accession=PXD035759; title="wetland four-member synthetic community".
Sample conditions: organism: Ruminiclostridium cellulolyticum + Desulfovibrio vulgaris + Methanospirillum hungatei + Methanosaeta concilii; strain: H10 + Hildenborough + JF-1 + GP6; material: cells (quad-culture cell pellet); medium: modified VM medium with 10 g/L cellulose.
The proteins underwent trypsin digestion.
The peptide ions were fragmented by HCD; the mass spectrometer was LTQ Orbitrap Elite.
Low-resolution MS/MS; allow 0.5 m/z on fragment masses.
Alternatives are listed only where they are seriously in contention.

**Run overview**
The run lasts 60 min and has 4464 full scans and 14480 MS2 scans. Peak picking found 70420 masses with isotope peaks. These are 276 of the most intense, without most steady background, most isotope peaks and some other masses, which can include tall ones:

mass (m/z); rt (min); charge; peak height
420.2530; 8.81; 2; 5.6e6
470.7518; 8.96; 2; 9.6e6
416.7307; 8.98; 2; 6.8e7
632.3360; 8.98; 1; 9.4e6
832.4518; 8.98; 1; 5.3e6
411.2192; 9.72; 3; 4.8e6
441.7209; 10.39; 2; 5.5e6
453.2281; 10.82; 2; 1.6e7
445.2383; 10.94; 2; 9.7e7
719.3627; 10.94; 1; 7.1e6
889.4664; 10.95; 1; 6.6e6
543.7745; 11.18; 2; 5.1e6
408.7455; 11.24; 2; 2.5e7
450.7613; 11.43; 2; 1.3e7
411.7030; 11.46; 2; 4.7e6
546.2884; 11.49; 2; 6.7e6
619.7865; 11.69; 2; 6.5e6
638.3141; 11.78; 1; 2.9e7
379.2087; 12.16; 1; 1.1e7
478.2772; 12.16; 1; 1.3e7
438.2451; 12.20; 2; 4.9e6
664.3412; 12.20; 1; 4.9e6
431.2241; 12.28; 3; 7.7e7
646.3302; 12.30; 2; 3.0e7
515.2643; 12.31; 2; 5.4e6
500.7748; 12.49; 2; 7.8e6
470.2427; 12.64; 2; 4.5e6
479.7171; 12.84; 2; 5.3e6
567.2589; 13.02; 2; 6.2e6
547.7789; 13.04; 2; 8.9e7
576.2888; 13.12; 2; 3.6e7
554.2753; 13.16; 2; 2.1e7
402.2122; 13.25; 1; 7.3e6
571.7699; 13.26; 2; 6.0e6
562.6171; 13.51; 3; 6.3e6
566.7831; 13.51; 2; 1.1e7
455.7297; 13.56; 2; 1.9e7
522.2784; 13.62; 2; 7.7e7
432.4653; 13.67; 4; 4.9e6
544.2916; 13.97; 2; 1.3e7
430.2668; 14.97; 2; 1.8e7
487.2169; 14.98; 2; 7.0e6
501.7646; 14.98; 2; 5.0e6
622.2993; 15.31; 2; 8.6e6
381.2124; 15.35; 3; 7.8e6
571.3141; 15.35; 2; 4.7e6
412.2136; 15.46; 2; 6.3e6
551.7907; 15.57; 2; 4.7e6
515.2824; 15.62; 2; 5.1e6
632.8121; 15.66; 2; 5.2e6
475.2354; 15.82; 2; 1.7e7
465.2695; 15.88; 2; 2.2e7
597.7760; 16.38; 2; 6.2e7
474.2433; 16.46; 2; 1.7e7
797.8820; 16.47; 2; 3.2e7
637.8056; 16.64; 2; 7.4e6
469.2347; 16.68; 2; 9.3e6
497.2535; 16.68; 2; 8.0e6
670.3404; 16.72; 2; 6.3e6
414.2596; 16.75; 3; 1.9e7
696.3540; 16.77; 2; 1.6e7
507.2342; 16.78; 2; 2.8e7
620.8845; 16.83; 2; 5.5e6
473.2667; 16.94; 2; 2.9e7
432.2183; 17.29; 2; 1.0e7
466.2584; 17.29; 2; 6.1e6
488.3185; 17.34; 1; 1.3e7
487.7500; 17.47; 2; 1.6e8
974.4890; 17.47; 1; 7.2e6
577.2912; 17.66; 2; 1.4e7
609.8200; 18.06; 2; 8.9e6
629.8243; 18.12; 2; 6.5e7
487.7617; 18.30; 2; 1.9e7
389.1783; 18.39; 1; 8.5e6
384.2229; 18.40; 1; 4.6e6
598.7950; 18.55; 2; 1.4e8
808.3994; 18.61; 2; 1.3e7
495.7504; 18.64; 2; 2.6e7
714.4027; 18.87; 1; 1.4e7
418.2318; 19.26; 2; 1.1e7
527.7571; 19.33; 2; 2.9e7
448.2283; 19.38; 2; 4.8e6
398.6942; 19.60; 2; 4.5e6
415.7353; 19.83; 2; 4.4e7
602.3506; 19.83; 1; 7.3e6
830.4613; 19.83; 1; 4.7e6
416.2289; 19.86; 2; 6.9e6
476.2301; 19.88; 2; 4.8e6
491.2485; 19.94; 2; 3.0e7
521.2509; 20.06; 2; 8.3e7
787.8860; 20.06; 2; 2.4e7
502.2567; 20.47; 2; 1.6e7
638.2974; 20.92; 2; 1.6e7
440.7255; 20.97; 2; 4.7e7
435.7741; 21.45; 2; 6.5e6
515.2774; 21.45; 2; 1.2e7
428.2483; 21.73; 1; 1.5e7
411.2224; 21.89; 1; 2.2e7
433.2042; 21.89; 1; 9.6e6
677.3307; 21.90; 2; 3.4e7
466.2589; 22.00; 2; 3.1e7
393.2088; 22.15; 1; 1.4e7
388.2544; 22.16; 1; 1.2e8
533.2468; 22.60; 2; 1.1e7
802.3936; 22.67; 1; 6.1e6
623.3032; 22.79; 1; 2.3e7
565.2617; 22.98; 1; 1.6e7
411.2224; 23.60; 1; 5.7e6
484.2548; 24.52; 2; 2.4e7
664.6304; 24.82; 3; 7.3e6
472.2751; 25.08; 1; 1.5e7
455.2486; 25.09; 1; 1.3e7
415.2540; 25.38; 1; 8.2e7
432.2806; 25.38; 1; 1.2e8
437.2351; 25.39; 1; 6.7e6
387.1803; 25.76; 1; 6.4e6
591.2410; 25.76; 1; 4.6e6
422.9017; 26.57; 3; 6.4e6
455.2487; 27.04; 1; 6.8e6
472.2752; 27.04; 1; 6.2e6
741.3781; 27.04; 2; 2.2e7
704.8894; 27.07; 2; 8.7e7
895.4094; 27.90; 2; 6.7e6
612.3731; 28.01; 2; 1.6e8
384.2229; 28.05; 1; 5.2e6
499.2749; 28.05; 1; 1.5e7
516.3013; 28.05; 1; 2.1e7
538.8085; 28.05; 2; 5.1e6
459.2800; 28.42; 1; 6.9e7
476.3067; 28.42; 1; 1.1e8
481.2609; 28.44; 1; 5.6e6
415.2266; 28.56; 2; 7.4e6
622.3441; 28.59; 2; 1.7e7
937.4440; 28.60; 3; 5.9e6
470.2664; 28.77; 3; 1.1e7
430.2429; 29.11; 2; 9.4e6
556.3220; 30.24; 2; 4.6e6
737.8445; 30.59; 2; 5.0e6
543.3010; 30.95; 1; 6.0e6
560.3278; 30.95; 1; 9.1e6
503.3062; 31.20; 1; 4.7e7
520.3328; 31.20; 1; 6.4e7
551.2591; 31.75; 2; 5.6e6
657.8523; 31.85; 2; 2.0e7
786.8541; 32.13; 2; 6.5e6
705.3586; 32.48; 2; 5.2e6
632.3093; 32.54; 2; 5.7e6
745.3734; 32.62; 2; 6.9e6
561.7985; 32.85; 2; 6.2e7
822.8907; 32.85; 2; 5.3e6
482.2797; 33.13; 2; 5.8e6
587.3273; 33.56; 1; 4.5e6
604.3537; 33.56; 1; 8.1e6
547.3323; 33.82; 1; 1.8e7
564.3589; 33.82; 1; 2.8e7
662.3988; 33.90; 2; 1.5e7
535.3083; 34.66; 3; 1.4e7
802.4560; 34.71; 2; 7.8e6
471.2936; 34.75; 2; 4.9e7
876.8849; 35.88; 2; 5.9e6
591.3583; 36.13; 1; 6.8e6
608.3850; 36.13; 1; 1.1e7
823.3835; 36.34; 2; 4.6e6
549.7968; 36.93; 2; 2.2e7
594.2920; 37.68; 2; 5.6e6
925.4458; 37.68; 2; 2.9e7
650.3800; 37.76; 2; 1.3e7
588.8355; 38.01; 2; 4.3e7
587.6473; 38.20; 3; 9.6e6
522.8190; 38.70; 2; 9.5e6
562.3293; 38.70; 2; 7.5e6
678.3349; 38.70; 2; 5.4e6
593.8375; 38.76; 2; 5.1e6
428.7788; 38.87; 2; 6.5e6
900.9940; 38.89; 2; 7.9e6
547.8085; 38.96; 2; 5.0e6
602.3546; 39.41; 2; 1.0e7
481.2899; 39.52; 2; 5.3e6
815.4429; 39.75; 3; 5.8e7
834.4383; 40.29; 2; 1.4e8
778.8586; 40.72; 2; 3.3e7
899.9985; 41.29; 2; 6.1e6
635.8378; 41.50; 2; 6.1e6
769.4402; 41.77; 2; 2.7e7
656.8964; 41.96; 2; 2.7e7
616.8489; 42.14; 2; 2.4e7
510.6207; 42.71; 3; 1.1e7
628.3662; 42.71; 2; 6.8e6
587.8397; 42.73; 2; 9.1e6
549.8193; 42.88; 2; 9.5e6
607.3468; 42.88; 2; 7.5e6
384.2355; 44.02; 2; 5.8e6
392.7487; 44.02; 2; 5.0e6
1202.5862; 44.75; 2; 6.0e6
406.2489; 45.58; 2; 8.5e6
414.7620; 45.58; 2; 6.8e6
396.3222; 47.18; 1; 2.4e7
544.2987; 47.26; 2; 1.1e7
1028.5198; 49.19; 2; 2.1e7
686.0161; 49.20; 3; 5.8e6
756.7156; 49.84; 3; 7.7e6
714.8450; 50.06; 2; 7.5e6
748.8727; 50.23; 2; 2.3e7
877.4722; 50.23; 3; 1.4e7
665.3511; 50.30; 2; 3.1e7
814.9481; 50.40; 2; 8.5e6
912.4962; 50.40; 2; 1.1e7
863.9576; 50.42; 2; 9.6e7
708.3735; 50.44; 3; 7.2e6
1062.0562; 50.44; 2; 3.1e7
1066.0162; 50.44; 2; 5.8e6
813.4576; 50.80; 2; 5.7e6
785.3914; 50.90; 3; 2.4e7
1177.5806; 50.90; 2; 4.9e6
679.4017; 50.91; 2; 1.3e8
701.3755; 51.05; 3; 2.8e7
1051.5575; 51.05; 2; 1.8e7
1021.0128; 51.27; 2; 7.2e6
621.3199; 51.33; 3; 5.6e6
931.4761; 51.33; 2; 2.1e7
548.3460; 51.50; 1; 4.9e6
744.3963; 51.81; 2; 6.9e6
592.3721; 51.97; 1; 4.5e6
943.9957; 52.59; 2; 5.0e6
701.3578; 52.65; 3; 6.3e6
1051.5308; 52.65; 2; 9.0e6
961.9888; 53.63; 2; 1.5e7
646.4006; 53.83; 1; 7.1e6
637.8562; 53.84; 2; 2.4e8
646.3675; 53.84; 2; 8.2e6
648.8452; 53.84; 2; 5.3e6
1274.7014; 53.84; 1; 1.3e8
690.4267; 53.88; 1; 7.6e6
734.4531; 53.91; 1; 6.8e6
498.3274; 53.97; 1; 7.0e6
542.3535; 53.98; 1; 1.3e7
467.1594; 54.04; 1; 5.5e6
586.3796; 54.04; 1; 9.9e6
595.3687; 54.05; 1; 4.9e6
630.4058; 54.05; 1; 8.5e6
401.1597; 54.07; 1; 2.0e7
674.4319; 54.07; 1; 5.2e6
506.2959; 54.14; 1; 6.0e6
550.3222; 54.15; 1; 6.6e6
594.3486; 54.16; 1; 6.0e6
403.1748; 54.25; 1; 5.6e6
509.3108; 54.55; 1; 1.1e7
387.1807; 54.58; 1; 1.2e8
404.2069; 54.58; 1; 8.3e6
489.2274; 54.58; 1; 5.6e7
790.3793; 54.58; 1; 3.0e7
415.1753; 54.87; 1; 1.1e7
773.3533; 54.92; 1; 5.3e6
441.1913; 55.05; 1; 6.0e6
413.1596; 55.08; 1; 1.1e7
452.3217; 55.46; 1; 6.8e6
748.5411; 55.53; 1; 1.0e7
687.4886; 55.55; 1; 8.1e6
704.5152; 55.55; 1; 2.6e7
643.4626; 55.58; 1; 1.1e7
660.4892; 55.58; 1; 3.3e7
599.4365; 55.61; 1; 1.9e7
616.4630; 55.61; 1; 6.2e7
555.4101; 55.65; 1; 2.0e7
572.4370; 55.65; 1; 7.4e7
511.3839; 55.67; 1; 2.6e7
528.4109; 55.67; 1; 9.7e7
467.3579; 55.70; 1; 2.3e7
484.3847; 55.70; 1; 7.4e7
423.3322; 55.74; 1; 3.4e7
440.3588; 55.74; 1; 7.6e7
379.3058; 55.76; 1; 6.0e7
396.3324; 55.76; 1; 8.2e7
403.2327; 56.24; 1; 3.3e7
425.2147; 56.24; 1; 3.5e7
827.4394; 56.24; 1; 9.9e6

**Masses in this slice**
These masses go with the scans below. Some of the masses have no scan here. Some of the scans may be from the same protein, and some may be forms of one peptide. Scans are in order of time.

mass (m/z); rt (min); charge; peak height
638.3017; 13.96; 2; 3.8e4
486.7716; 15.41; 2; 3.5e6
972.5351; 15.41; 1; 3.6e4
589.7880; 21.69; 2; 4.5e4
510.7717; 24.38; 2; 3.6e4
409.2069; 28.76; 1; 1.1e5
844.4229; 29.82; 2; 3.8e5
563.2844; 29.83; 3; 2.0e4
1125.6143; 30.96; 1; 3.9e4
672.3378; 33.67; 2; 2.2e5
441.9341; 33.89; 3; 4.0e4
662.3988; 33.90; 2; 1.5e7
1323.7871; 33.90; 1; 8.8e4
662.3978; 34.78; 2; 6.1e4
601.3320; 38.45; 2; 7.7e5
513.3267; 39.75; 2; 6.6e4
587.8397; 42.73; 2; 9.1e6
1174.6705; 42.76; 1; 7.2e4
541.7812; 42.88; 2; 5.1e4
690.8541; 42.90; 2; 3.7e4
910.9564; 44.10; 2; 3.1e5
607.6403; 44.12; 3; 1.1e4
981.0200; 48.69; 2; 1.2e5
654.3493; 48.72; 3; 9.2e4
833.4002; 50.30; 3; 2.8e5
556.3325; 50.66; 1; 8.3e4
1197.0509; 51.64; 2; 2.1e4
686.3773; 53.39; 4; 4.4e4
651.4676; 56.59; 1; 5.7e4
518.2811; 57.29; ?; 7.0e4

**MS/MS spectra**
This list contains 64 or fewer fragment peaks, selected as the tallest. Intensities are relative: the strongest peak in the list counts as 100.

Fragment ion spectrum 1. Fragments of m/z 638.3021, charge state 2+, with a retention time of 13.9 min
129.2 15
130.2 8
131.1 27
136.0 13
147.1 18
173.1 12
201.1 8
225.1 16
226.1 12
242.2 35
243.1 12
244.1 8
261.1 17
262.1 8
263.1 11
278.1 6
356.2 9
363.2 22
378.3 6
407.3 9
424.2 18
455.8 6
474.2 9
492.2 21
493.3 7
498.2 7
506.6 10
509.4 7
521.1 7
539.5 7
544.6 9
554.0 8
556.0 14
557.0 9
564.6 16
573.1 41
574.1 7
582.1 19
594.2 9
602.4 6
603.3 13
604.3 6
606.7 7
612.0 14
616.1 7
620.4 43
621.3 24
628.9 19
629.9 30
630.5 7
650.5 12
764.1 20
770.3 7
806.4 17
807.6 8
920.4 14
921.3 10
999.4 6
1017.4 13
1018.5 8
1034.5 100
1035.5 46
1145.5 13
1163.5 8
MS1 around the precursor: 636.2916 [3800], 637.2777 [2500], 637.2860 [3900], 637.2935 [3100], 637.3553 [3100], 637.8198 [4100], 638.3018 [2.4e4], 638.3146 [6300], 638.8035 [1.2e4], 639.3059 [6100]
Interpreted peaks: 129.2 (y1-H2O), 147.1 (y1), 225.1 (b2-NH3), 242.2 (b2), 356.2 (b3), 363.2 (y3), 474.2 (y4-H2O), 492.2 (y4), 493.3 (y4 isotope), 573.1 (y9-H2O²⁺), 602.4 (y5-H2O), 603.3 (y5-NH3), 604.3 (y5-NH3 isotope), 620.4 (y5), 806.4 (y6), 807.6 (y6 isotope), 920.4 (y7), 921.3 (y7 isotope), 1017.4 (y8-NH3), 1018.5 (y8-NH3 isotope), 1034.5 (y8), 1035.5 (y8 isotope), 1145.5 (y9-NH3)
Rank 1: IQNNWQESEK
Assignment confidence: 0.99

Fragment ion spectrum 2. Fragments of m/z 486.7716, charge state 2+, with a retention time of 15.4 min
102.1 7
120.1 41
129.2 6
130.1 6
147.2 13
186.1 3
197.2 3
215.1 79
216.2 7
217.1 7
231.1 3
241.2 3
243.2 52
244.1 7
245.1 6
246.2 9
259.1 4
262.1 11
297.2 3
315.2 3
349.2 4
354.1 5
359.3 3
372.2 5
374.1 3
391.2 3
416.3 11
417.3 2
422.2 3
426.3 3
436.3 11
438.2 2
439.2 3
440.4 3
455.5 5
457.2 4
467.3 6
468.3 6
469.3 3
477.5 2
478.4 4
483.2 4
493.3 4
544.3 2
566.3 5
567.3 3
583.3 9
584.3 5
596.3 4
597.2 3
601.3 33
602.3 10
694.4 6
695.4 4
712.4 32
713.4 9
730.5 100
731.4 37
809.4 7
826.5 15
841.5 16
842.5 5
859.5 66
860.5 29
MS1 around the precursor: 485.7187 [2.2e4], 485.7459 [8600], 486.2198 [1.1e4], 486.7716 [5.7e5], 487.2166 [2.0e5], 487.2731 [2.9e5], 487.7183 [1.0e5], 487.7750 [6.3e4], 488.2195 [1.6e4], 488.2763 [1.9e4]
Interpreted peaks: 129.2 (y1-H2O), 147.2 (y1), 215.1 (a2), 243.2 (b2), 246.2 (y2), 354.1 (b3-H2O), 359.3 (y3), 372.2 (b3), 416.3 (y4), 417.3 (y4 isotope), 544.3 (y5), 596.3 (b6-H2O), 601.3 (y6), 602.3 (y6 isotope), 730.5 (y7), 731.4 (y7 isotope), 809.4 (b8-NH3), 826.5 (b8), 841.5 (y8-H2O), 859.5 (y8), 860.5 (y8 isotope)
Rank 1: IEEGQGLVK
Assignment confidence: 0.99

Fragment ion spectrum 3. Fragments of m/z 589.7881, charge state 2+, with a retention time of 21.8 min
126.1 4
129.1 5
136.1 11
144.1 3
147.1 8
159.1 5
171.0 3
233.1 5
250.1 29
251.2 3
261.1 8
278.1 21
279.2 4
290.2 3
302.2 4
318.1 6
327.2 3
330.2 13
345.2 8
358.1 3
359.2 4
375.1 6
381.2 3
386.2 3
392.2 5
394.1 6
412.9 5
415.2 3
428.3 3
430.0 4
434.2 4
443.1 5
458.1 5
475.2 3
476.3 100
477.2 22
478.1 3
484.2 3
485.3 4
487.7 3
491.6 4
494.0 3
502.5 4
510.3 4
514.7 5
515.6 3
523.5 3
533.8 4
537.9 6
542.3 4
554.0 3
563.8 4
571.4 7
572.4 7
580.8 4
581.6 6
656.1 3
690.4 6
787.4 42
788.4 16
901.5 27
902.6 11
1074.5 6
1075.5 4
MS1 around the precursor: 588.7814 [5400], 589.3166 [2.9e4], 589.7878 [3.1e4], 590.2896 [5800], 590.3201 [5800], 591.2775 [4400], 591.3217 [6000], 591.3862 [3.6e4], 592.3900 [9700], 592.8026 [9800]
Interpreted peaks: 129.1 (y1-H2O), 136.1 (immonium Y), 147.1 (y1), 250.1 (a2), 261.1 (b2-NH3), 278.1 (b2), 302.2 (y5²⁺), 359.2 (y3), 375.1 (b3-NH3), 392.2 (b3), 580.8 (precursor-H2O²⁺), 690.4 (y6), 787.4 (y7), 788.4 (y7 isotope), 901.5 (y8), 902.6 (y8 isotope)
Rank 1: NYNPSDELVK
Assignment confidence: 0.90

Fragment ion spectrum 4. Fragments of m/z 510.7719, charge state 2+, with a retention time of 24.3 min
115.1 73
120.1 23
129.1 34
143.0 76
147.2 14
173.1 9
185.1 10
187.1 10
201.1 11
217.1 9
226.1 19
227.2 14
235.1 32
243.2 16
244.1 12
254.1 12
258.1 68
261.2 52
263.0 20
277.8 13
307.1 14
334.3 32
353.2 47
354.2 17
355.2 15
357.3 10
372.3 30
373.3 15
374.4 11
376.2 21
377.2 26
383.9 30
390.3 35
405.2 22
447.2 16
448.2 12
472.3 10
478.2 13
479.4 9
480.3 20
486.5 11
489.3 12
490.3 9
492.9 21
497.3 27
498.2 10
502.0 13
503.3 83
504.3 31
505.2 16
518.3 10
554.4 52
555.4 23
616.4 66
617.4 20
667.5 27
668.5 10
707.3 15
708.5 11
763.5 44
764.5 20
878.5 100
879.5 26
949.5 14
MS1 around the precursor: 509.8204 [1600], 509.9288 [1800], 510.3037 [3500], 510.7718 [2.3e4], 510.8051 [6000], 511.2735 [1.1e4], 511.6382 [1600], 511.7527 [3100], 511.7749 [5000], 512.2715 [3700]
Interpreted peaks: 115.1 (a2), 120.1 (immonium F), 129.1 (y1-H2O), 143.0 (b2), 147.2 (y1), 258.1 (b3), 261.2 (y2), 372.3 (y3-H2O), 377.2 (a4), 390.3 (y3), 405.2 (b4), 502.0 (precursor-H2O²⁺), 503.3 (y4), 504.3 (y4 isotope), 518.3 (b5), 616.4 (y5), 617.4 (y5 isotope), 763.5 (y6), 764.5 (y6 isotope), 878.5 (y7), 879.5 (y7 isotope), 949.5 (y8)
Rank 1: AADFIIENK
Assignment confidence: 0.99

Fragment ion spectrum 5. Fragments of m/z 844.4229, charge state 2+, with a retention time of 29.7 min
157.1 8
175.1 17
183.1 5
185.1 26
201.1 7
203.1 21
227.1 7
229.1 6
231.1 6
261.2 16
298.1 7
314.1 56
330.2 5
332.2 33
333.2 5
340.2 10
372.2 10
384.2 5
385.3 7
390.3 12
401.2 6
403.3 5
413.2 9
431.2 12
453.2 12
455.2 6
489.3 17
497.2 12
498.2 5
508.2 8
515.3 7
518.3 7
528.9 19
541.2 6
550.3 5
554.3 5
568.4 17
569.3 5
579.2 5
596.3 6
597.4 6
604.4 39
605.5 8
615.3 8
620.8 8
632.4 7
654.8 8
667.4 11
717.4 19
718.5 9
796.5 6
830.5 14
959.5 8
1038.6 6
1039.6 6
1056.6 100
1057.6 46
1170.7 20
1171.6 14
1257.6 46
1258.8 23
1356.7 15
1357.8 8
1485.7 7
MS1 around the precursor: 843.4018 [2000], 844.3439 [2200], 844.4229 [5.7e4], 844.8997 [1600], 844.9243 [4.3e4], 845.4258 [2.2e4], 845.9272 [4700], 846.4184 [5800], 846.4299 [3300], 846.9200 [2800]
Interpreted peaks: 175.1 (a2), 185.1 (b2-H2O), 203.1 (b2), 261.2 (y2), 314.1 (b3-H2O), 332.2 (b3), 372.2 (y3-H2O), 390.3 (y3), 403.3 (a4), 413.2 (b4-H2O), 431.2 (b4), 489.3 (y4), 518.3 (b5), 528.9 (y9²⁺), 604.4 (y5), 605.5 (y5 isotope), 615.3 (b6-NH3), 632.4 (b6), 717.4 (y6), 718.5 (y6 isotope), 830.5 (y7), 959.5 (y8), 1038.6 (y9-H2O), 1056.6 (y9), 1057.6 (y9 isotope), 1170.7 (y10), 1171.6 (y10 isotope), 1257.6 (y11), 1258.8 (y11 isotope), 1356.7 (y12), 1357.8 (y12 isotope), 1485.7 (y13)
Rank 1: TTEVSNPELIDVENK
Assignment confidence: 0.99

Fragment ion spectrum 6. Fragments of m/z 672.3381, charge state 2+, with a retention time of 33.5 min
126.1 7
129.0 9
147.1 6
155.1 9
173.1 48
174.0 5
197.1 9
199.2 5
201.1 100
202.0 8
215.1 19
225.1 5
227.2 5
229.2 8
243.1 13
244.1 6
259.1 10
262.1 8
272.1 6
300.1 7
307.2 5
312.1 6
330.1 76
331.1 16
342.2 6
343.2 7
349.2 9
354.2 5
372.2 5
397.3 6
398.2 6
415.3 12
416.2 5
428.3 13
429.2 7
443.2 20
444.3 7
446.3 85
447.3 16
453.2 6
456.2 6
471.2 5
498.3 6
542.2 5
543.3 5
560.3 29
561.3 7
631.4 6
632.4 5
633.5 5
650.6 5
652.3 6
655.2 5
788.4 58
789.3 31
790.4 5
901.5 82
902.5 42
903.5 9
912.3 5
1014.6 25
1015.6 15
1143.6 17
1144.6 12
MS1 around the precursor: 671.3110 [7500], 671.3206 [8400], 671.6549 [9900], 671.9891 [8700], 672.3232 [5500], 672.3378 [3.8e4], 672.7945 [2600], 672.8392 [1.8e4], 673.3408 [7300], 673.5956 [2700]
Interpreted peaks: 129.0 (y1-H2O), 147.1 (y1), 173.1 (a2), 201.1 (b2), 262.1 (y2), 312.1 (b3-H2O), 330.1 (b3), 349.2 (y3), 415.3 (a4), 428.3 (y4-H2O), 443.2 (b4), 444.3 (b4 isotope), 446.3 (y4), 447.3 (y4 isotope), 542.2 (y5-H2O), 560.3 (y5), 561.3 (y5 isotope), 788.4 (y7), 789.3 (y7 isotope), 901.5 (y8), 902.5 (y8 isotope), 1014.6 (y9), 1015.6 (y9 isotope), 1143.6 (y10), 1144.6 (y10 isotope)
Rank 1: AEEILDLNPSDK
Assignment confidence: 0.99

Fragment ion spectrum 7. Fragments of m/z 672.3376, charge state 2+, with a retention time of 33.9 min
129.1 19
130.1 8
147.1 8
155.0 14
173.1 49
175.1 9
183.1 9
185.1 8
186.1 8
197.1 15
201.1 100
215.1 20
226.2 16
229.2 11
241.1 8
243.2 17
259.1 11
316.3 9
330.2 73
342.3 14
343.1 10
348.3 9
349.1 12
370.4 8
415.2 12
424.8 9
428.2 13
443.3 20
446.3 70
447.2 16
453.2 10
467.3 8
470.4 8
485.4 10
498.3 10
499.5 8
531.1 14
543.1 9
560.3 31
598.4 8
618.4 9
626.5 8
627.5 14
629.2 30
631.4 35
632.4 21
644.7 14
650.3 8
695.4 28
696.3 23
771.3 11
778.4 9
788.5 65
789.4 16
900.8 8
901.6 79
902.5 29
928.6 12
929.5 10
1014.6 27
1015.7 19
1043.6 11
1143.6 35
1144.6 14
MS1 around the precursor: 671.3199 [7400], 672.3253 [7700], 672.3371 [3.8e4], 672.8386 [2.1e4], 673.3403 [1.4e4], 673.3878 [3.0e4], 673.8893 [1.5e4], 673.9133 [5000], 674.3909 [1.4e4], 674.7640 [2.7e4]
Same precursor as scan 6 and at about the same time. Recurring here: that scan's y1, y3, y4, y5, y7, y8, y9 and y10.
Interpreted peaks: 129.1 (y1-H2O), 147.1 (y1), 173.1 (a2), 183.1 (b2-H2O), 201.1 (b2), 330.2 (b3), 349.1 (y3), 443.3 (b4), 446.3 (y4), 447.2 (y4 isotope), 560.3 (y5), 788.5 (y7), 789.4 (y7 isotope), 901.6 (y8), 902.5 (y8 isotope), 1014.6 (y9), 1015.7 (y9 isotope), 1143.6 (y10), 1144.6 (y10 isotope)
Rank 1: AEEILDLNPSDK
Assignment confidence: 0.99

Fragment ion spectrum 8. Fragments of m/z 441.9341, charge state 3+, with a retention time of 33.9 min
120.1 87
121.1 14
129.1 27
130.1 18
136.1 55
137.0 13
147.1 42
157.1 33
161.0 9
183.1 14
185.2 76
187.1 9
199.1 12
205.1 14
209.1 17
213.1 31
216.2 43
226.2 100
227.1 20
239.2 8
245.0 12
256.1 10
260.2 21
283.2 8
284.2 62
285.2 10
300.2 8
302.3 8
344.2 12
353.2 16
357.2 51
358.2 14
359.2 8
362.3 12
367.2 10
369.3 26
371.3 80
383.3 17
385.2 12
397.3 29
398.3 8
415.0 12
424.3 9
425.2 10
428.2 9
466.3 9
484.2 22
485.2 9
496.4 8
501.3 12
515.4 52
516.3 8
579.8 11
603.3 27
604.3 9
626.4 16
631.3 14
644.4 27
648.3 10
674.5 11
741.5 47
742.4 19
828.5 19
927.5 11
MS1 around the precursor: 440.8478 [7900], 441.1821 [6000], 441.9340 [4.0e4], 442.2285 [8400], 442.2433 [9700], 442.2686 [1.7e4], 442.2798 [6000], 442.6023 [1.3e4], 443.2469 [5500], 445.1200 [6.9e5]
Interpreted peaks: 129.1 (y1-H2O), 147.1 (y1), 185.2 (a2), 213.1 (b2), 256.1 (a3), 260.2 (y2), 283.2 (b6-H2O²⁺), 284.2 (b3), 357.2 (y3), 358.2 (y3 isotope), 369.3 (a4), 371.3 (y7²⁺), 397.3 (b4), 398.3 (b4 isotope), 415.0 (y8²⁺), 428.2 (y4), 484.2 (b10²⁺), 496.4 (b5), 515.4 (y5), 516.3 (y5 isotope), 644.4 (y6), 741.5 (y7), 742.4 (y7 isotope), 828.5 (y8), 927.5 (y9)
Rank 1: LVAIVSPESAPIK
Assignment confidence: 0.99

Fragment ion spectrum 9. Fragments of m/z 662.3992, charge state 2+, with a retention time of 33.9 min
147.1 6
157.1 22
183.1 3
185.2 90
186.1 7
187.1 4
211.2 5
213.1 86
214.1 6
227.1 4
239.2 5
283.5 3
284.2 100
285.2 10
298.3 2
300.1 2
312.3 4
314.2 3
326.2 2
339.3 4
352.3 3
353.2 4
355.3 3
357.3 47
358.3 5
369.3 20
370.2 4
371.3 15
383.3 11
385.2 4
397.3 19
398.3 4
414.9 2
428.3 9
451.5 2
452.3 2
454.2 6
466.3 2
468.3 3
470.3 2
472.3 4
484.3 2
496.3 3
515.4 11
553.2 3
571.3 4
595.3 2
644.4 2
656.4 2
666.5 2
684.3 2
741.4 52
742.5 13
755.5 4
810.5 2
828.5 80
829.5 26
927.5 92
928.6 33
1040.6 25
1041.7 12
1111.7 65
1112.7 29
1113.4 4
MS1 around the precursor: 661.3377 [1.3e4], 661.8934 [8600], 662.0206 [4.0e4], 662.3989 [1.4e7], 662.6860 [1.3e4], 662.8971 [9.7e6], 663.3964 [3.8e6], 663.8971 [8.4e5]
The same neutral mass as scan 8, in a different charge state and at about the same time. Recurring here: that scan's y4, y5, y6, y7, y7²⁺, y8, y8²⁺ and y9.
Interpreted peaks: 147.1 (y1), 185.2 (a2), 213.1 (b2), 284.2 (b3), 339.3 (y3-H2O), 357.3 (y3), 358.3 (y3 isotope), 369.3 (a4), 371.3 (y7²⁺), 397.3 (b4), 398.3 (b4 isotope), 414.9 (y8²⁺), 428.3 (y4), 496.3 (b5), 515.4 (y5), 644.4 (y6), 741.4 (y7), 742.5 (y7 isotope), 810.5 (y8-H2O), 828.5 (y8), 829.5 (y8 isotope), 927.5 (y9), 928.6 (y9 isotope), 1040.6 (y10), 1041.7 (y10 isotope), 1111.7 (y11), 1112.7 (y11 isotope)
Rank 1: LVAIVSPESAPIK
Assignment confidence: 0.99

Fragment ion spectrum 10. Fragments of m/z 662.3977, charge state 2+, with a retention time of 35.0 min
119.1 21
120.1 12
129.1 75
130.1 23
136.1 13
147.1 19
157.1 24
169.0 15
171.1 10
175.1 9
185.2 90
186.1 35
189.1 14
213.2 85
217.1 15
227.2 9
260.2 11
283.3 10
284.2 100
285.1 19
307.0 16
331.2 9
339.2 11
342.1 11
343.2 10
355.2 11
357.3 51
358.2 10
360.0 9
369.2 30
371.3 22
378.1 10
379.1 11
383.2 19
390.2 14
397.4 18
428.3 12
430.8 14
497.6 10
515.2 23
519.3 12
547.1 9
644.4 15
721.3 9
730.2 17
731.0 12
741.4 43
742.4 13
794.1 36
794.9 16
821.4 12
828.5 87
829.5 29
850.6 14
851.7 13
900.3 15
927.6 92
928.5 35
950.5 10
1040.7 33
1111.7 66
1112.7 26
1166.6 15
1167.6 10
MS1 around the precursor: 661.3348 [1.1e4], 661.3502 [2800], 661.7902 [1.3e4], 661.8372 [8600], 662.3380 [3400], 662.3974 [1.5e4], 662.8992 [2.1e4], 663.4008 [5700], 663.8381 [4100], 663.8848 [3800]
The same neutral mass as scan 8, in a different charge state. The peaks in common include that scan's y3, y4, y5, y6, y7, y7²⁺, y8 and y9.
Interpreted peaks: 129.1 (y1-H2O), 147.1 (y1), 185.2 (a2), 213.2 (b2), 260.2 (y2), 284.2 (b3), 339.2 (y3-H2O), 357.3 (y3), 358.2 (y3 isotope), 369.2 (a4), 371.3 (y7²⁺), 397.4 (b4), 428.3 (y4), 515.2 (y5), 644.4 (y6), 741.4 (y7), 742.4 (y7 isotope), 828.5 (y8), 829.5 (y8 isotope), 927.6 (y9), 928.5 (y9 isotope), 1040.7 (y10), 1111.7 (y11), 1112.7 (y11 isotope)
Rank 1: LVAIVSPESAPIK
Assignment confidence: 0.99

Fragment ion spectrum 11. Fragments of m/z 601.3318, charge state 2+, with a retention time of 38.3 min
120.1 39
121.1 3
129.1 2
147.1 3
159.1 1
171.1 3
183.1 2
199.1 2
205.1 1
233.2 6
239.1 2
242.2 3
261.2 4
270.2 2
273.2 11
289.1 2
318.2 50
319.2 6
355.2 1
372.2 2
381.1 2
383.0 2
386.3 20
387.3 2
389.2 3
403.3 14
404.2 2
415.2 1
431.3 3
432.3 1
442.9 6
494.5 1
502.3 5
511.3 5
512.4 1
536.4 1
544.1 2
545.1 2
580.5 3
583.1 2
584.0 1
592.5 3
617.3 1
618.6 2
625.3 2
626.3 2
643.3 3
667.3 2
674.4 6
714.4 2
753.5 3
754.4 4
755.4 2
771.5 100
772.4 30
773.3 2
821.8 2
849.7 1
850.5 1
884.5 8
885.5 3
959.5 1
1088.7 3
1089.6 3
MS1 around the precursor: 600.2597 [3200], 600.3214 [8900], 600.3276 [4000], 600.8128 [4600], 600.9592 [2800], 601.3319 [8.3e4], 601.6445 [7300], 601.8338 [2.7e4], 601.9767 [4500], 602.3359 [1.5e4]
Interpreted peaks: 120.1 (immonium F), 129.1 (y1-H2O), 147.1 (y1), 171.1 (b2), 261.2 (y2), 318.2 (b3), 386.3 (y7²⁺), 389.2 (y3), 403.3 (a4), 431.3 (b4), 442.9 (y8²⁺), 502.3 (y4), 511.3 (b5-NH3), 512.4 (b5-NH3 isotope), 592.5 (precursor-H2O²⁺), 674.4 (y6), 753.5 (y7-H2O), 754.4 (y7-NH3), 755.4 (y7-NH3 isotope), 771.5 (y7), 772.4 (y7 isotope), 884.5 (y8), 885.5 (y8 isotope), 1088.7 (y10)
Rank 1: LGFLPGDLQNK
Assignment confidence: 0.99

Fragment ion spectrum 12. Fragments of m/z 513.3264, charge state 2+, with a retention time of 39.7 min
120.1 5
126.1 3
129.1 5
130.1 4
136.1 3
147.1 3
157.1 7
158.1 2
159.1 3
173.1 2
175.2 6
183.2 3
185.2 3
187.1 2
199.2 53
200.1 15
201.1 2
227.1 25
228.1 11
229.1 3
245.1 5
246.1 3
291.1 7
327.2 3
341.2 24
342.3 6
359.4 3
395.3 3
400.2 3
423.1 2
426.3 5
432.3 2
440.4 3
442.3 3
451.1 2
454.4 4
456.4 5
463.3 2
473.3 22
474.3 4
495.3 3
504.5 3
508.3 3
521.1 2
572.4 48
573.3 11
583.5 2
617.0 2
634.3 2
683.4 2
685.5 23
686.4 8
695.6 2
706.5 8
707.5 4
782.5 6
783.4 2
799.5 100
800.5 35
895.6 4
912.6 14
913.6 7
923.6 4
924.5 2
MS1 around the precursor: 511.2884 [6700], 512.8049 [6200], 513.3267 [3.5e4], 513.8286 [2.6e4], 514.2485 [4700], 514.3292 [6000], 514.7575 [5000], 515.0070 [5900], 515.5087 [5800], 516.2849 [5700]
Interpreted peaks: 157.1 (y1-H2O), 175.2 (y1), 199.2 (a2), 227.1 (b2), 246.1 (y2), 341.2 (b3), 359.4 (y3), 454.4 (b4), 473.3 (y4), 474.3 (y4 isotope), 572.4 (y5), 573.3 (y5 isotope), 685.5 (y6), 686.4 (y6 isotope), 782.5 (y7-NH3), 783.4 (y7-NH3 isotope), 799.5 (y7), 800.5 (y7 isotope), 895.6 (y8-NH3), 912.6 (y8), 913.6 (y8 isotope)
Rank 1: ILNIVNLAR
Assignment confidence: 0.99

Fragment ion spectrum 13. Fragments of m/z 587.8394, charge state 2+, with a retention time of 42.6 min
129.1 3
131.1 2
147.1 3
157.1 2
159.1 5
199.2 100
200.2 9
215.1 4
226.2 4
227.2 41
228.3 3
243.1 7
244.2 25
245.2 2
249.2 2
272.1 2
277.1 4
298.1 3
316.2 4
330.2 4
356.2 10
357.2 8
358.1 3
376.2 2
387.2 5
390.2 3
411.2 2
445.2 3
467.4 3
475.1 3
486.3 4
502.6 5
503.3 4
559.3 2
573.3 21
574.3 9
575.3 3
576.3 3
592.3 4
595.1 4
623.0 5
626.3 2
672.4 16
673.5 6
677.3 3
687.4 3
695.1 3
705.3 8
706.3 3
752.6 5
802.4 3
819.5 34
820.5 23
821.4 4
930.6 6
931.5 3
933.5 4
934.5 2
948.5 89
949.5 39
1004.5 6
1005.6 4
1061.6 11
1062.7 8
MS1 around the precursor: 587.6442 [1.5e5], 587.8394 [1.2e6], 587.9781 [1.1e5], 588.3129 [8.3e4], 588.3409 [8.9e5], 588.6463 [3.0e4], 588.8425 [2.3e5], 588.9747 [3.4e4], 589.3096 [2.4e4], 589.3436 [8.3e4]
Interpreted peaks: 129.1 (y1-H2O), 147.1 (y1), 199.2 (a2), 226.2 (y2-H2O), 227.2 (b2), 244.2 (y2), 356.2 (b3), 486.3 (y4), 503.3 (b4), 573.3 (y5), 574.3 (y5 isotope), 672.4 (y6), 673.5 (y6 isotope), 802.4 (y7-NH3), 819.5 (y7), 820.5 (y7 isotope), 948.5 (y8), 949.5 (y8 isotope), 1061.6 (y9), 1062.7 (y9 isotope)
Rank 1: IIEFVSELPK
Assignment confidence: 0.99

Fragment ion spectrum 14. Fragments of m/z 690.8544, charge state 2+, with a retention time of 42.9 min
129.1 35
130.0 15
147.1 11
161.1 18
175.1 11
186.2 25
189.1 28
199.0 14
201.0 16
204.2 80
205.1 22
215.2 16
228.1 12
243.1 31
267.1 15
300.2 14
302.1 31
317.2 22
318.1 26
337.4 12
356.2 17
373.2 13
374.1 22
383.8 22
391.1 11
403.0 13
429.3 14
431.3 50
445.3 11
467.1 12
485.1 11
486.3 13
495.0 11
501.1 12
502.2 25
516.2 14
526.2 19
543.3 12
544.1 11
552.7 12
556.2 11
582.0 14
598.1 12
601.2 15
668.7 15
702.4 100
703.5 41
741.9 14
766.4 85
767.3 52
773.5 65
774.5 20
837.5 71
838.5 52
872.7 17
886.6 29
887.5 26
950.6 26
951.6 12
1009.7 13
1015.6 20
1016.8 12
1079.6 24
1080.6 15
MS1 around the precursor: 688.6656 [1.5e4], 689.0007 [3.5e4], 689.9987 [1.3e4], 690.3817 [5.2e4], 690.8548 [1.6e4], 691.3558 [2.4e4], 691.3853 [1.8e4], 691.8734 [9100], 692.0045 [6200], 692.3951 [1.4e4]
Interpreted peaks: 161.1 (a2), 175.1 (y1), 189.1 (b2), 302.1 (b3), 383.8 (y6²⁺), 431.3 (b4), 485.1 (y3), 516.2 (a5), 526.2 (b5-H2O), 556.2 (y4), 766.4 (y6), 767.3 (y6 isotope), 837.5 (y7), 950.6 (y8), 951.6 (y8 isotope), 1079.6 (y9), 1080.6 (y9 isotope)
Rank 1: GMIEIAPLAYM[+15.9949]R
Assignment confidence: 0.99

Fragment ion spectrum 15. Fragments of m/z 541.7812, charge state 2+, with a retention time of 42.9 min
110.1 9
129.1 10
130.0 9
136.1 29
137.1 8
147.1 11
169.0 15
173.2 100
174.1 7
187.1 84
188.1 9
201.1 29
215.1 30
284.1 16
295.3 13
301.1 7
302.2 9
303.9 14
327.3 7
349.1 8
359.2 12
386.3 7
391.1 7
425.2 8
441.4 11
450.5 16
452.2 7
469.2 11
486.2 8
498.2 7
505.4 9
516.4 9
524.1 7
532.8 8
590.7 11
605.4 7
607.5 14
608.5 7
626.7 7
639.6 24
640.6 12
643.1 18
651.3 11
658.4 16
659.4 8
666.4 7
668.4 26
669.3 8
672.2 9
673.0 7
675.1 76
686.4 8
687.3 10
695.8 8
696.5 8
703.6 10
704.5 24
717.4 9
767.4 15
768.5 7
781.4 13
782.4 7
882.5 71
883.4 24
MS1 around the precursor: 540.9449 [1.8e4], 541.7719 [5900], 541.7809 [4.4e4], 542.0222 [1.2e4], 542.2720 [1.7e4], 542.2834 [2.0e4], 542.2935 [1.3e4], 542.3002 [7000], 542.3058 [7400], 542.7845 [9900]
Interpreted peaks: 129.1 (y1-H2O), 147.1 (y1), 173.2 (a2), 201.1 (b2), 302.2 (b3), 425.2 (y3), 651.3 (y5-NH3), 658.4 (b6), 659.4 (b6 isotope), 668.4 (y5), 669.3 (y5 isotope), 781.4 (y6), 782.4 (y6 isotope), 882.5 (y7), 883.4 (y7 isotope)
Rank 1: SITIQDFMK
Assignment confidence: 0.99

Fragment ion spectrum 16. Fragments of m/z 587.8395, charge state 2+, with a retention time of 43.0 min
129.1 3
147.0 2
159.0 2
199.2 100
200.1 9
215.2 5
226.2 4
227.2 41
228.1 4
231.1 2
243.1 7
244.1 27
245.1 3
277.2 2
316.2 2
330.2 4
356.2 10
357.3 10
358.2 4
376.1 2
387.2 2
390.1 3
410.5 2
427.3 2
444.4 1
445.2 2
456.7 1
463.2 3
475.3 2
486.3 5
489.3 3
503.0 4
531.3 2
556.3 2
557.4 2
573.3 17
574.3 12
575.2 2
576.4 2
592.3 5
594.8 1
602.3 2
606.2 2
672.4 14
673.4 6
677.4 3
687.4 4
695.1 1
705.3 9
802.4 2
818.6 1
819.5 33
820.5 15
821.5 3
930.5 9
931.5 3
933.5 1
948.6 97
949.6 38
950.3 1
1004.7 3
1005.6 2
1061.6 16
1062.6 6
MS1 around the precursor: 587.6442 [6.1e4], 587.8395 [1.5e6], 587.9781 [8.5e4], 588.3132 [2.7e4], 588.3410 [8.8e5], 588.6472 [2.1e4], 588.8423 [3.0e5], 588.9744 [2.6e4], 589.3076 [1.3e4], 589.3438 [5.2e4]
The same precursor as scan 13 and at about the same time. Recurring here: scan 13's y1, y2, y4, y5, y6, y7, y8 and y9.
Interpreted peaks: 129.1 (y1-H2O), 147.0 (y1), 199.2 (a2), 226.2 (y2-H2O), 227.2 (b2), 244.1 (y2), 356.2 (b3), 357.3 (y3), 475.3 (a4), 486.3 (y4), 556.3 (y5-NH3), 573.3 (y5), 602.3 (b5), 672.4 (y6), 673.4 (y6 isotope), 819.5 (y7), 820.5 (y7 isotope), 930.5 (y8-H2O), 948.6 (y8), 949.6 (y8 isotope), 1061.6 (y9), 1062.6 (y9 isotope)
Rank 1: IIEFVSELPK
Assignment confidence: 0.99

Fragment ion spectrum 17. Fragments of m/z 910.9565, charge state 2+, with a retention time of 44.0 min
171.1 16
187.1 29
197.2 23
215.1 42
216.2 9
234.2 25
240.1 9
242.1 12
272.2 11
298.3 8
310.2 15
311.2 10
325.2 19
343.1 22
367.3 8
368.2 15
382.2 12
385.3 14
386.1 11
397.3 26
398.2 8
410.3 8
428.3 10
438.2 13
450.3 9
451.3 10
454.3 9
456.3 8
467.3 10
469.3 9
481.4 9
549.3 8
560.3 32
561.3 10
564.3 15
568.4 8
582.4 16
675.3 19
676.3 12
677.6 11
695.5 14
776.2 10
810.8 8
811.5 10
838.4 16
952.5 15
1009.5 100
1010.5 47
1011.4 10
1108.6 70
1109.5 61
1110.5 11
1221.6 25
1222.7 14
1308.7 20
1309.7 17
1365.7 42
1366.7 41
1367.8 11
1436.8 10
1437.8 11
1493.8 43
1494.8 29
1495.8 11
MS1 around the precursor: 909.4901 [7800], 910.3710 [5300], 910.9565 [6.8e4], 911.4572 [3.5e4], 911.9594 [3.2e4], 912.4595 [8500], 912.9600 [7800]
Interpreted peaks: 187.1 (a2), 197.2 (b2-H2O), 215.1 (b2), 234.2 (y2), 310.2 (b3-H2O), 367.3 (b4-H2O), 385.3 (b4), 397.3 (y3), 398.2 (y3 isotope), 428.3 (a5), 456.3 (b5), 560.3 (y4), 561.3 (y4 isotope), 582.4 (b7-H2O), 675.3 (y5), 695.5 (b8-H2O), 838.4 (y6), 952.5 (y7), 1009.5 (y8), 1010.5 (y8 isotope), 1108.6 (y9), 1109.5 (y9 isotope), 1221.6 (y10), 1222.7 (y10 isotope), 1308.7 (y11), 1309.7 (y11 isotope), 1365.7 (y12), 1366.7 (y12 isotope), 1436.8 (y13), 1437.8 (y13 isotope), 1493.8 (y14), 1494.8 (y14 isotope)
Rank 1: LTIGAGSIVGNYDYYSK
Assignment confidence: 0.99

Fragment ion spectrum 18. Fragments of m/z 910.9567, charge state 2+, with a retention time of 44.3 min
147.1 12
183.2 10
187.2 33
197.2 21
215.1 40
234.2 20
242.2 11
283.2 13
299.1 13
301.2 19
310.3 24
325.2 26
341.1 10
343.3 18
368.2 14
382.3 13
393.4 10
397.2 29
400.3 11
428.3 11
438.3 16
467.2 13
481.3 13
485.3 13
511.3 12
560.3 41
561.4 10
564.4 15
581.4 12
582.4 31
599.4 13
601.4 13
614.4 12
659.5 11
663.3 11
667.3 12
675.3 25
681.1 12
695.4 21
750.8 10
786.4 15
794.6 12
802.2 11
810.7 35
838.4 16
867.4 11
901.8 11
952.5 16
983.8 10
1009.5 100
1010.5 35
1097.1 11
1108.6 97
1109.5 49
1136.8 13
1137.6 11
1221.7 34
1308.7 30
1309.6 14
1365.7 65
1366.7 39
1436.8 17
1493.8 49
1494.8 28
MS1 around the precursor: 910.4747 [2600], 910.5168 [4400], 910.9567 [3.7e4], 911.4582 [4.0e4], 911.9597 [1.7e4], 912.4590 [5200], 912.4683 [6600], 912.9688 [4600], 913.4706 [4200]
The same precursor as scan 17 and at about the same time. The peaks in common include scan 17's y7, y8, y9, y10, y11, y12, y13 and y14.
Interpreted peaks: 147.1 (y1), 187.2 (a2), 197.2 (b2-H2O), 215.1 (b2), 234.2 (y2), 310.3 (b3-H2O), 397.2 (y3), 428.3 (a5), 438.3 (b5-H2O), 485.3 (a6), 560.3 (y4), 561.4 (y4 isotope), 582.4 (b7-H2O), 675.3 (y5), 695.4 (b8-H2O), 794.6 (b9-H2O), 838.4 (y6), 952.5 (y7), 983.8 (b11), 1009.5 (y8), 1010.5 (y8 isotope), 1108.6 (y9), 1109.5 (y9 isotope), 1221.7 (y10), 1308.7 (y11), 1309.6 (y11 isotope), 1365.7 (y12), 1366.7 (y12 isotope), 1436.8 (y13), 1493.8 (y14), 1494.8 (y14 isotope)
Rank 1: LTIGAGSIVGNYDYYSK
Assignment confidence: 0.99

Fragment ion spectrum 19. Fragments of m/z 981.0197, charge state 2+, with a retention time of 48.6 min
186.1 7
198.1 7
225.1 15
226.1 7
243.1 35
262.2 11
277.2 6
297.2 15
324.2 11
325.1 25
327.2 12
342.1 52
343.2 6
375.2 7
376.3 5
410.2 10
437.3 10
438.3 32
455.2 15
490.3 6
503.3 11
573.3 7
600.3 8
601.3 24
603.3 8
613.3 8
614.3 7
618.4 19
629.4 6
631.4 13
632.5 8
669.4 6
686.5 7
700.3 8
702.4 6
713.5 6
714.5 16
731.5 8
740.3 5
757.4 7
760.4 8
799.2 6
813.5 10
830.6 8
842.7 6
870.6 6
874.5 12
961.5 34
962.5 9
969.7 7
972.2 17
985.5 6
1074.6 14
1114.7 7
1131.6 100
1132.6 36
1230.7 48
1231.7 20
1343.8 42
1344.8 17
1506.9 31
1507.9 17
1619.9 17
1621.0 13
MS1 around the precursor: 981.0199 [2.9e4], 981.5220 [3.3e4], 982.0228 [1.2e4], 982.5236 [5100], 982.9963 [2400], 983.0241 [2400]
Interpreted peaks: 225.1 (b2-H2O), 243.1 (b2), 262.2 (y2), 324.2 (b3-H2O), 325.1 (b3-NH3), 342.1 (b3), 375.2 (y3), 437.3 (b4-H2O), 438.3 (b4-NH3), 455.2 (b4), 503.3 (y4), 600.3 (b5-H2O), 601.3 (b5-NH3), 618.4 (b5), 631.4 (y5), 713.5 (b6-H2O), 714.5 (b6-NH3), 731.5 (b6), 760.4 (y6), 813.5 (b7-NH3), 830.6 (b7), 870.6 (b8-NH3), 874.5 (y7), 961.5 (y8), 962.5 (y8 isotope), 972.2 (precursor-H2O²⁺), 1074.6 (y9), 1114.7 (y10-NH3), 1131.6 (y10), 1132.6 (y10 isotope), 1230.7 (y11), 1231.7 (y11 isotope), 1343.8 (y12), 1344.8 (y12 isotope), 1506.9 (y13), 1507.9 (y13 isotope), 1619.9 (y14), 1621.0 (y14 isotope)
Rank 1: QNVLYLVGLSNEQQIDK
Assignment confidence: 0.99

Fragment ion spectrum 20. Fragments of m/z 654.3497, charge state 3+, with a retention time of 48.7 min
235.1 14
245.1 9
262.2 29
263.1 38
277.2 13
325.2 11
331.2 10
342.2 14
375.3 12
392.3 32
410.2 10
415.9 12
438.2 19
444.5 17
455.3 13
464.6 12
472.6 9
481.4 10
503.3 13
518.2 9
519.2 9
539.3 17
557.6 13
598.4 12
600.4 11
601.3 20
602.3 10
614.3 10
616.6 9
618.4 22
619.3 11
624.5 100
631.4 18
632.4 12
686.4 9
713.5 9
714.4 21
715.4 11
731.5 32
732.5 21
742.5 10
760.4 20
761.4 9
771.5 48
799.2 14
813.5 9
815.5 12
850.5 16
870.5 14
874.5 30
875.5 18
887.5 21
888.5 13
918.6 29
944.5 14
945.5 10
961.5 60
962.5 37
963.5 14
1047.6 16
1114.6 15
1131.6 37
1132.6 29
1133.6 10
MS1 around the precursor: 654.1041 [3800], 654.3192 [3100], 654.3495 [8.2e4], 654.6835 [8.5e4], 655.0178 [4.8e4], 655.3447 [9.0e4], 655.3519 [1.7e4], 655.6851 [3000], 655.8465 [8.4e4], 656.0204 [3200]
The same neutral mass as scan 19, at another charge and at about the same time. Shared peaks include scan 19's y2, y3, y4, y5, y6, y7, y8 and y10.
Interpreted peaks: 245.1 (y2-NH3), 262.2 (y2), 325.2 (b3-NH3), 342.2 (b3), 375.3 (y3), 444.5 (b8²⁺), 455.3 (b4), 481.4 (y8²⁺), 503.3 (y4), 601.3 (b11²⁺ or b5-NH3), 614.3 (y5-NH3), 618.4 (b5), 619.3 (b5 isotope), 631.4 (y5), 713.5 (b6-H2O), 714.4 (b6-NH3), 715.4 (b6-NH3 isotope), 731.5 (b6), 760.4 (y6), 761.4 (y6 isotope), 813.5 (b7-NH3), 850.5 (b15²⁺), 874.5 (y7), 875.5 (y7 isotope), 887.5 (b8), 888.5 (b8 isotope), 944.5 (y8-NH3), 945.5 (y8-NH3 isotope), 961.5 (y8), 962.5 (y8 isotope), 1131.6 (y10), 1132.6 (y10 isotope)
Rank 1: QNVLYLVGLSNEQQIDK
Assignment confidence: 0.99

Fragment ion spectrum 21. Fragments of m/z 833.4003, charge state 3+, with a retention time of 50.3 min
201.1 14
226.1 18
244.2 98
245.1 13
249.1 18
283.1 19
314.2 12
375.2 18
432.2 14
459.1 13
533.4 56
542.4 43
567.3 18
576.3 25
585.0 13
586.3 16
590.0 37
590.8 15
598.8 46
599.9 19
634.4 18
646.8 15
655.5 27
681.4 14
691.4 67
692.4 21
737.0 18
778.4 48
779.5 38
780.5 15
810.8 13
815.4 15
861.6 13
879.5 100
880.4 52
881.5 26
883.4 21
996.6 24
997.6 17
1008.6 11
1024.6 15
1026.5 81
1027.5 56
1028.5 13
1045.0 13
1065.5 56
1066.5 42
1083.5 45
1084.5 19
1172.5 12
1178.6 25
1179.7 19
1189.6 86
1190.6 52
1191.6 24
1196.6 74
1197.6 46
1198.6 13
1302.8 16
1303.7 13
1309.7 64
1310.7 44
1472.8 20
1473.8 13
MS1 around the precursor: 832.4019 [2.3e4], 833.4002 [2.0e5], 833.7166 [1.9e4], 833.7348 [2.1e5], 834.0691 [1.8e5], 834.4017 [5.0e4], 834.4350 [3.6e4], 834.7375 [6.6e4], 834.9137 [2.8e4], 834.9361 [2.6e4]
Interpreted peaks: 226.1 (y2-H2O), 244.2 (y2), 375.2 (y3), 432.2 (y4), 533.4 (y5), 542.4 (b11²⁺), 567.3 (b6), 590.0 (b12-H2O²⁺), 598.8 (b12²⁺), 634.4 (y6), 655.5 (b13²⁺), 681.4 (b7), 691.4 (y7), 692.4 (y7 isotope), 737.0 (b14²⁺), 778.4 (y8), 810.8 (b15²⁺), 879.5 (y9), 880.4 (y9 isotope), 883.4 (b9), 996.6 (b10), 997.6 (b10 isotope), 1008.6 (y10-H2O), 1026.5 (y10), 1027.5 (y10 isotope), 1065.5 (b11-H2O), 1066.5 (b11-H2O isotope), 1083.5 (b11), 1084.5 (b11 isotope), 1172.5 (y11-NH3), 1178.6 (b12-H2O), 1179.7 (b12-H2O isotope), 1189.6 (y11), 1190.6 (y11 isotope), 1196.6 (b12), 1197.6 (b12 isotope), 1302.8 (y12), 1303.7 (y12 isotope), 1309.7 (b13), 1310.7 (b13 isotope), 1472.8 (b14), 1473.8 (b14 isotope)
Rank 1: GDLGSHNSDISLLYFTSGTTGMPK
Assignment confidence: 0.99

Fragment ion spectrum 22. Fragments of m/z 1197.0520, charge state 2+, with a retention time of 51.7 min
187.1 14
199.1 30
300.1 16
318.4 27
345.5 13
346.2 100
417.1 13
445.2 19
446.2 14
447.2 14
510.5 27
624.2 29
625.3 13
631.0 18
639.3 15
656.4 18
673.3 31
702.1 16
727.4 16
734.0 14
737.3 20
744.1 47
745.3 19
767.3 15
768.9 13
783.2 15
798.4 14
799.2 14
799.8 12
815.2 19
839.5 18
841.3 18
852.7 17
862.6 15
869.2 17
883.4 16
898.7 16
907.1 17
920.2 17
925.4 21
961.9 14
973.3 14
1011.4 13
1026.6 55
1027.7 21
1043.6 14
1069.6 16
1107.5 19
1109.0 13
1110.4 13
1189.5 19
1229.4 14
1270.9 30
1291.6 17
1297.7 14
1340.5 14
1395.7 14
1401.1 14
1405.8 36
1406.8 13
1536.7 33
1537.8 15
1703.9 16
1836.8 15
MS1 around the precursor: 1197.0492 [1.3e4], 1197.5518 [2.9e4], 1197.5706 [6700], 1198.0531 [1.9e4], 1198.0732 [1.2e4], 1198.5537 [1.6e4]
Interpreted peaks: none made
Rank 1: unknown

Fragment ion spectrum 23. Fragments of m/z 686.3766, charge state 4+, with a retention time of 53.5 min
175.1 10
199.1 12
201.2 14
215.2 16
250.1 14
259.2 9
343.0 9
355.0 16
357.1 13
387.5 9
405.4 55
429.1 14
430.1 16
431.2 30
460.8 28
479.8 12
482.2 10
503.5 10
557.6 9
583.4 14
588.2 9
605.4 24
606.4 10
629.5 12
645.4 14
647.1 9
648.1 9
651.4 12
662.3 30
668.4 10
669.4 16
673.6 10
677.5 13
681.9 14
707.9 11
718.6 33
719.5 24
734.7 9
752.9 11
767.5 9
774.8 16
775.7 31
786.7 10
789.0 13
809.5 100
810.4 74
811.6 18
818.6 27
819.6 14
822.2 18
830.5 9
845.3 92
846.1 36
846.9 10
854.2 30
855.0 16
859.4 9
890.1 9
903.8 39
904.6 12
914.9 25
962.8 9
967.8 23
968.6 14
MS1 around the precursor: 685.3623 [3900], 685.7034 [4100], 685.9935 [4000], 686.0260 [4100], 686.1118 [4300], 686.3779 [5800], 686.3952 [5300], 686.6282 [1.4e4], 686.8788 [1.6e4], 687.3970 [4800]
Interpreted peaks: 175.1 (y1), 405.4 (y7²⁺), 482.2 (y4), 583.4 (y5), 605.4 (b11²⁺), 662.3 (b12²⁺), 718.6 (b13²⁺), 767.5 (y14²⁺), 809.5 (y7), 818.6 (b15²⁺), 845.3 (b16-H2O²⁺), 854.2 (b16²⁺), 903.8 (b17²⁺), 967.8 (b18²⁺)
Rank 1: TRAVIITDSDHIILSAVQPETVAHR
Assignment confidence: 0.95

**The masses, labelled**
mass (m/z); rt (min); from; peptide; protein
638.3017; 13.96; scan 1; IQNNWQESEK; Rhomboid family protein (B8I365)
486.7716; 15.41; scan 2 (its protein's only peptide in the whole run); IEEGQGLVK; Cupin 2 conserved barrel domain protein (B8HZT2) (rests on one peptide)
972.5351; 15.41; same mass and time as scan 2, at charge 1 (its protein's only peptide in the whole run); IEEGQGLVK; Cupin 2 conserved barrel domain protein (B8HZT2) (rests on one peptide)
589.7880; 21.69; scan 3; NYNPSDELVK; AMP-dependent synthetase and ligase (B8I6I4)
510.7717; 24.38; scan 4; AADFIIENK; ParB-like partition protein (B8I3R9)
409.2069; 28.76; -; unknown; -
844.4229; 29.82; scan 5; TTEVSNPELIDVENK; ParB-like partition protein (B8I3R9)
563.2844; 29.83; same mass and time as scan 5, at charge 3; TTEVSNPELIDVENK; ParB-like partition protein (B8I3R9)
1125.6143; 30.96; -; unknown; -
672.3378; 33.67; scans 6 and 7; AEEILDLNPSDK; Rhomboid family protein (B8I365)
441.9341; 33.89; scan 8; LVAIVSPESAPIK; Ccel_1792
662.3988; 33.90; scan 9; LVAIVSPESAPIK; Ccel_1792
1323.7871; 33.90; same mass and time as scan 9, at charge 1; LVAIVSPESAPIK; Ccel_1792
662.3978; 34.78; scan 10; LVAIVSPESAPIK; Ccel_1792
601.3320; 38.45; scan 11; LGFLPGDLQNK; PhoH-like protein (B8I731)
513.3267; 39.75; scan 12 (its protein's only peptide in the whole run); ILNIVNLAR; trpF (rests on one peptide)
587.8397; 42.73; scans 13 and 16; IIEFVSELPK; AMP-dependent synthetase and ligase (B8I6I4)
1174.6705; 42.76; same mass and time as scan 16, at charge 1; IIEFVSELPK; AMP-dependent synthetase and ligase (B8I6I4)
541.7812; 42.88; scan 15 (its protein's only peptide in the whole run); SITIQDFMK; Uncharacterized protein (B8I2P3) (rests on one peptide)
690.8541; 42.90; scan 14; GMIEIAPLAYM[+15.9949]R; PhoH-like protein (B8I731)
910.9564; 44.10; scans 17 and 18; LTIGAGSIVGNYDYYSK; Ig domain protein group 2 domain protein (B8I5F6)
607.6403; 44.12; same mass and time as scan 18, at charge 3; LTIGAGSIVGNYDYYSK; Ig domain protein group 2 domain protein (B8I5F6)
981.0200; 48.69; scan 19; QNVLYLVGLSNEQQIDK; PhoH-like protein (B8I731)
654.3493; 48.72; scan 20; QNVLYLVGLSNEQQIDK; PhoH-like protein (B8I731)
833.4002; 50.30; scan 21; GDLGSHNSDISLLYFTSGTTGMPK; AMP-dependent synthetase and ligase (B8I6I4)
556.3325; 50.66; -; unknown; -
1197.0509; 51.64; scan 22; unknown; -
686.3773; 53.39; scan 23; TRAVIITDSDHIILSAVQPETVAHR; Ccel_1792
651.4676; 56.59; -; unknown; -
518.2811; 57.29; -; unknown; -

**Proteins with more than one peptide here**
- Scans 1, 6 and 7: 2 peptides of Rhomboid family protein (Ccel_1860, B8I365). These scans cover residues 413-422 and 424-435 of its 519 residues.
- Scans 3, 13, 16 and 21: 3 peptides of AMP-dependent synthetase and ligase (Ccel_0494, B8I6I4). These scans cover residues 190-213, 498-507 and 525-534 of its 552 residues.
- Scans 4 and 5: 2 peptides of ParB-like partition protein (Ccel_0008, B8I3R9). These scans cover residues 196-204 and 227-241 of its 281 residues.
- Scans 8, 9, 10 and 23: 2 peptides of Putative regulatory protein Ccel_1792 (Ccel_1792, B8I2Z9). These scans cover residues 17-29 and 50-74 of its 92 residues.
- Scans 11, 14, 19 and 20: 3 peptides of PhoH-like protein (Ccel_0574, B8I731). These scans cover residues 78-94, 175-185 and 213-224 of its 322 residues.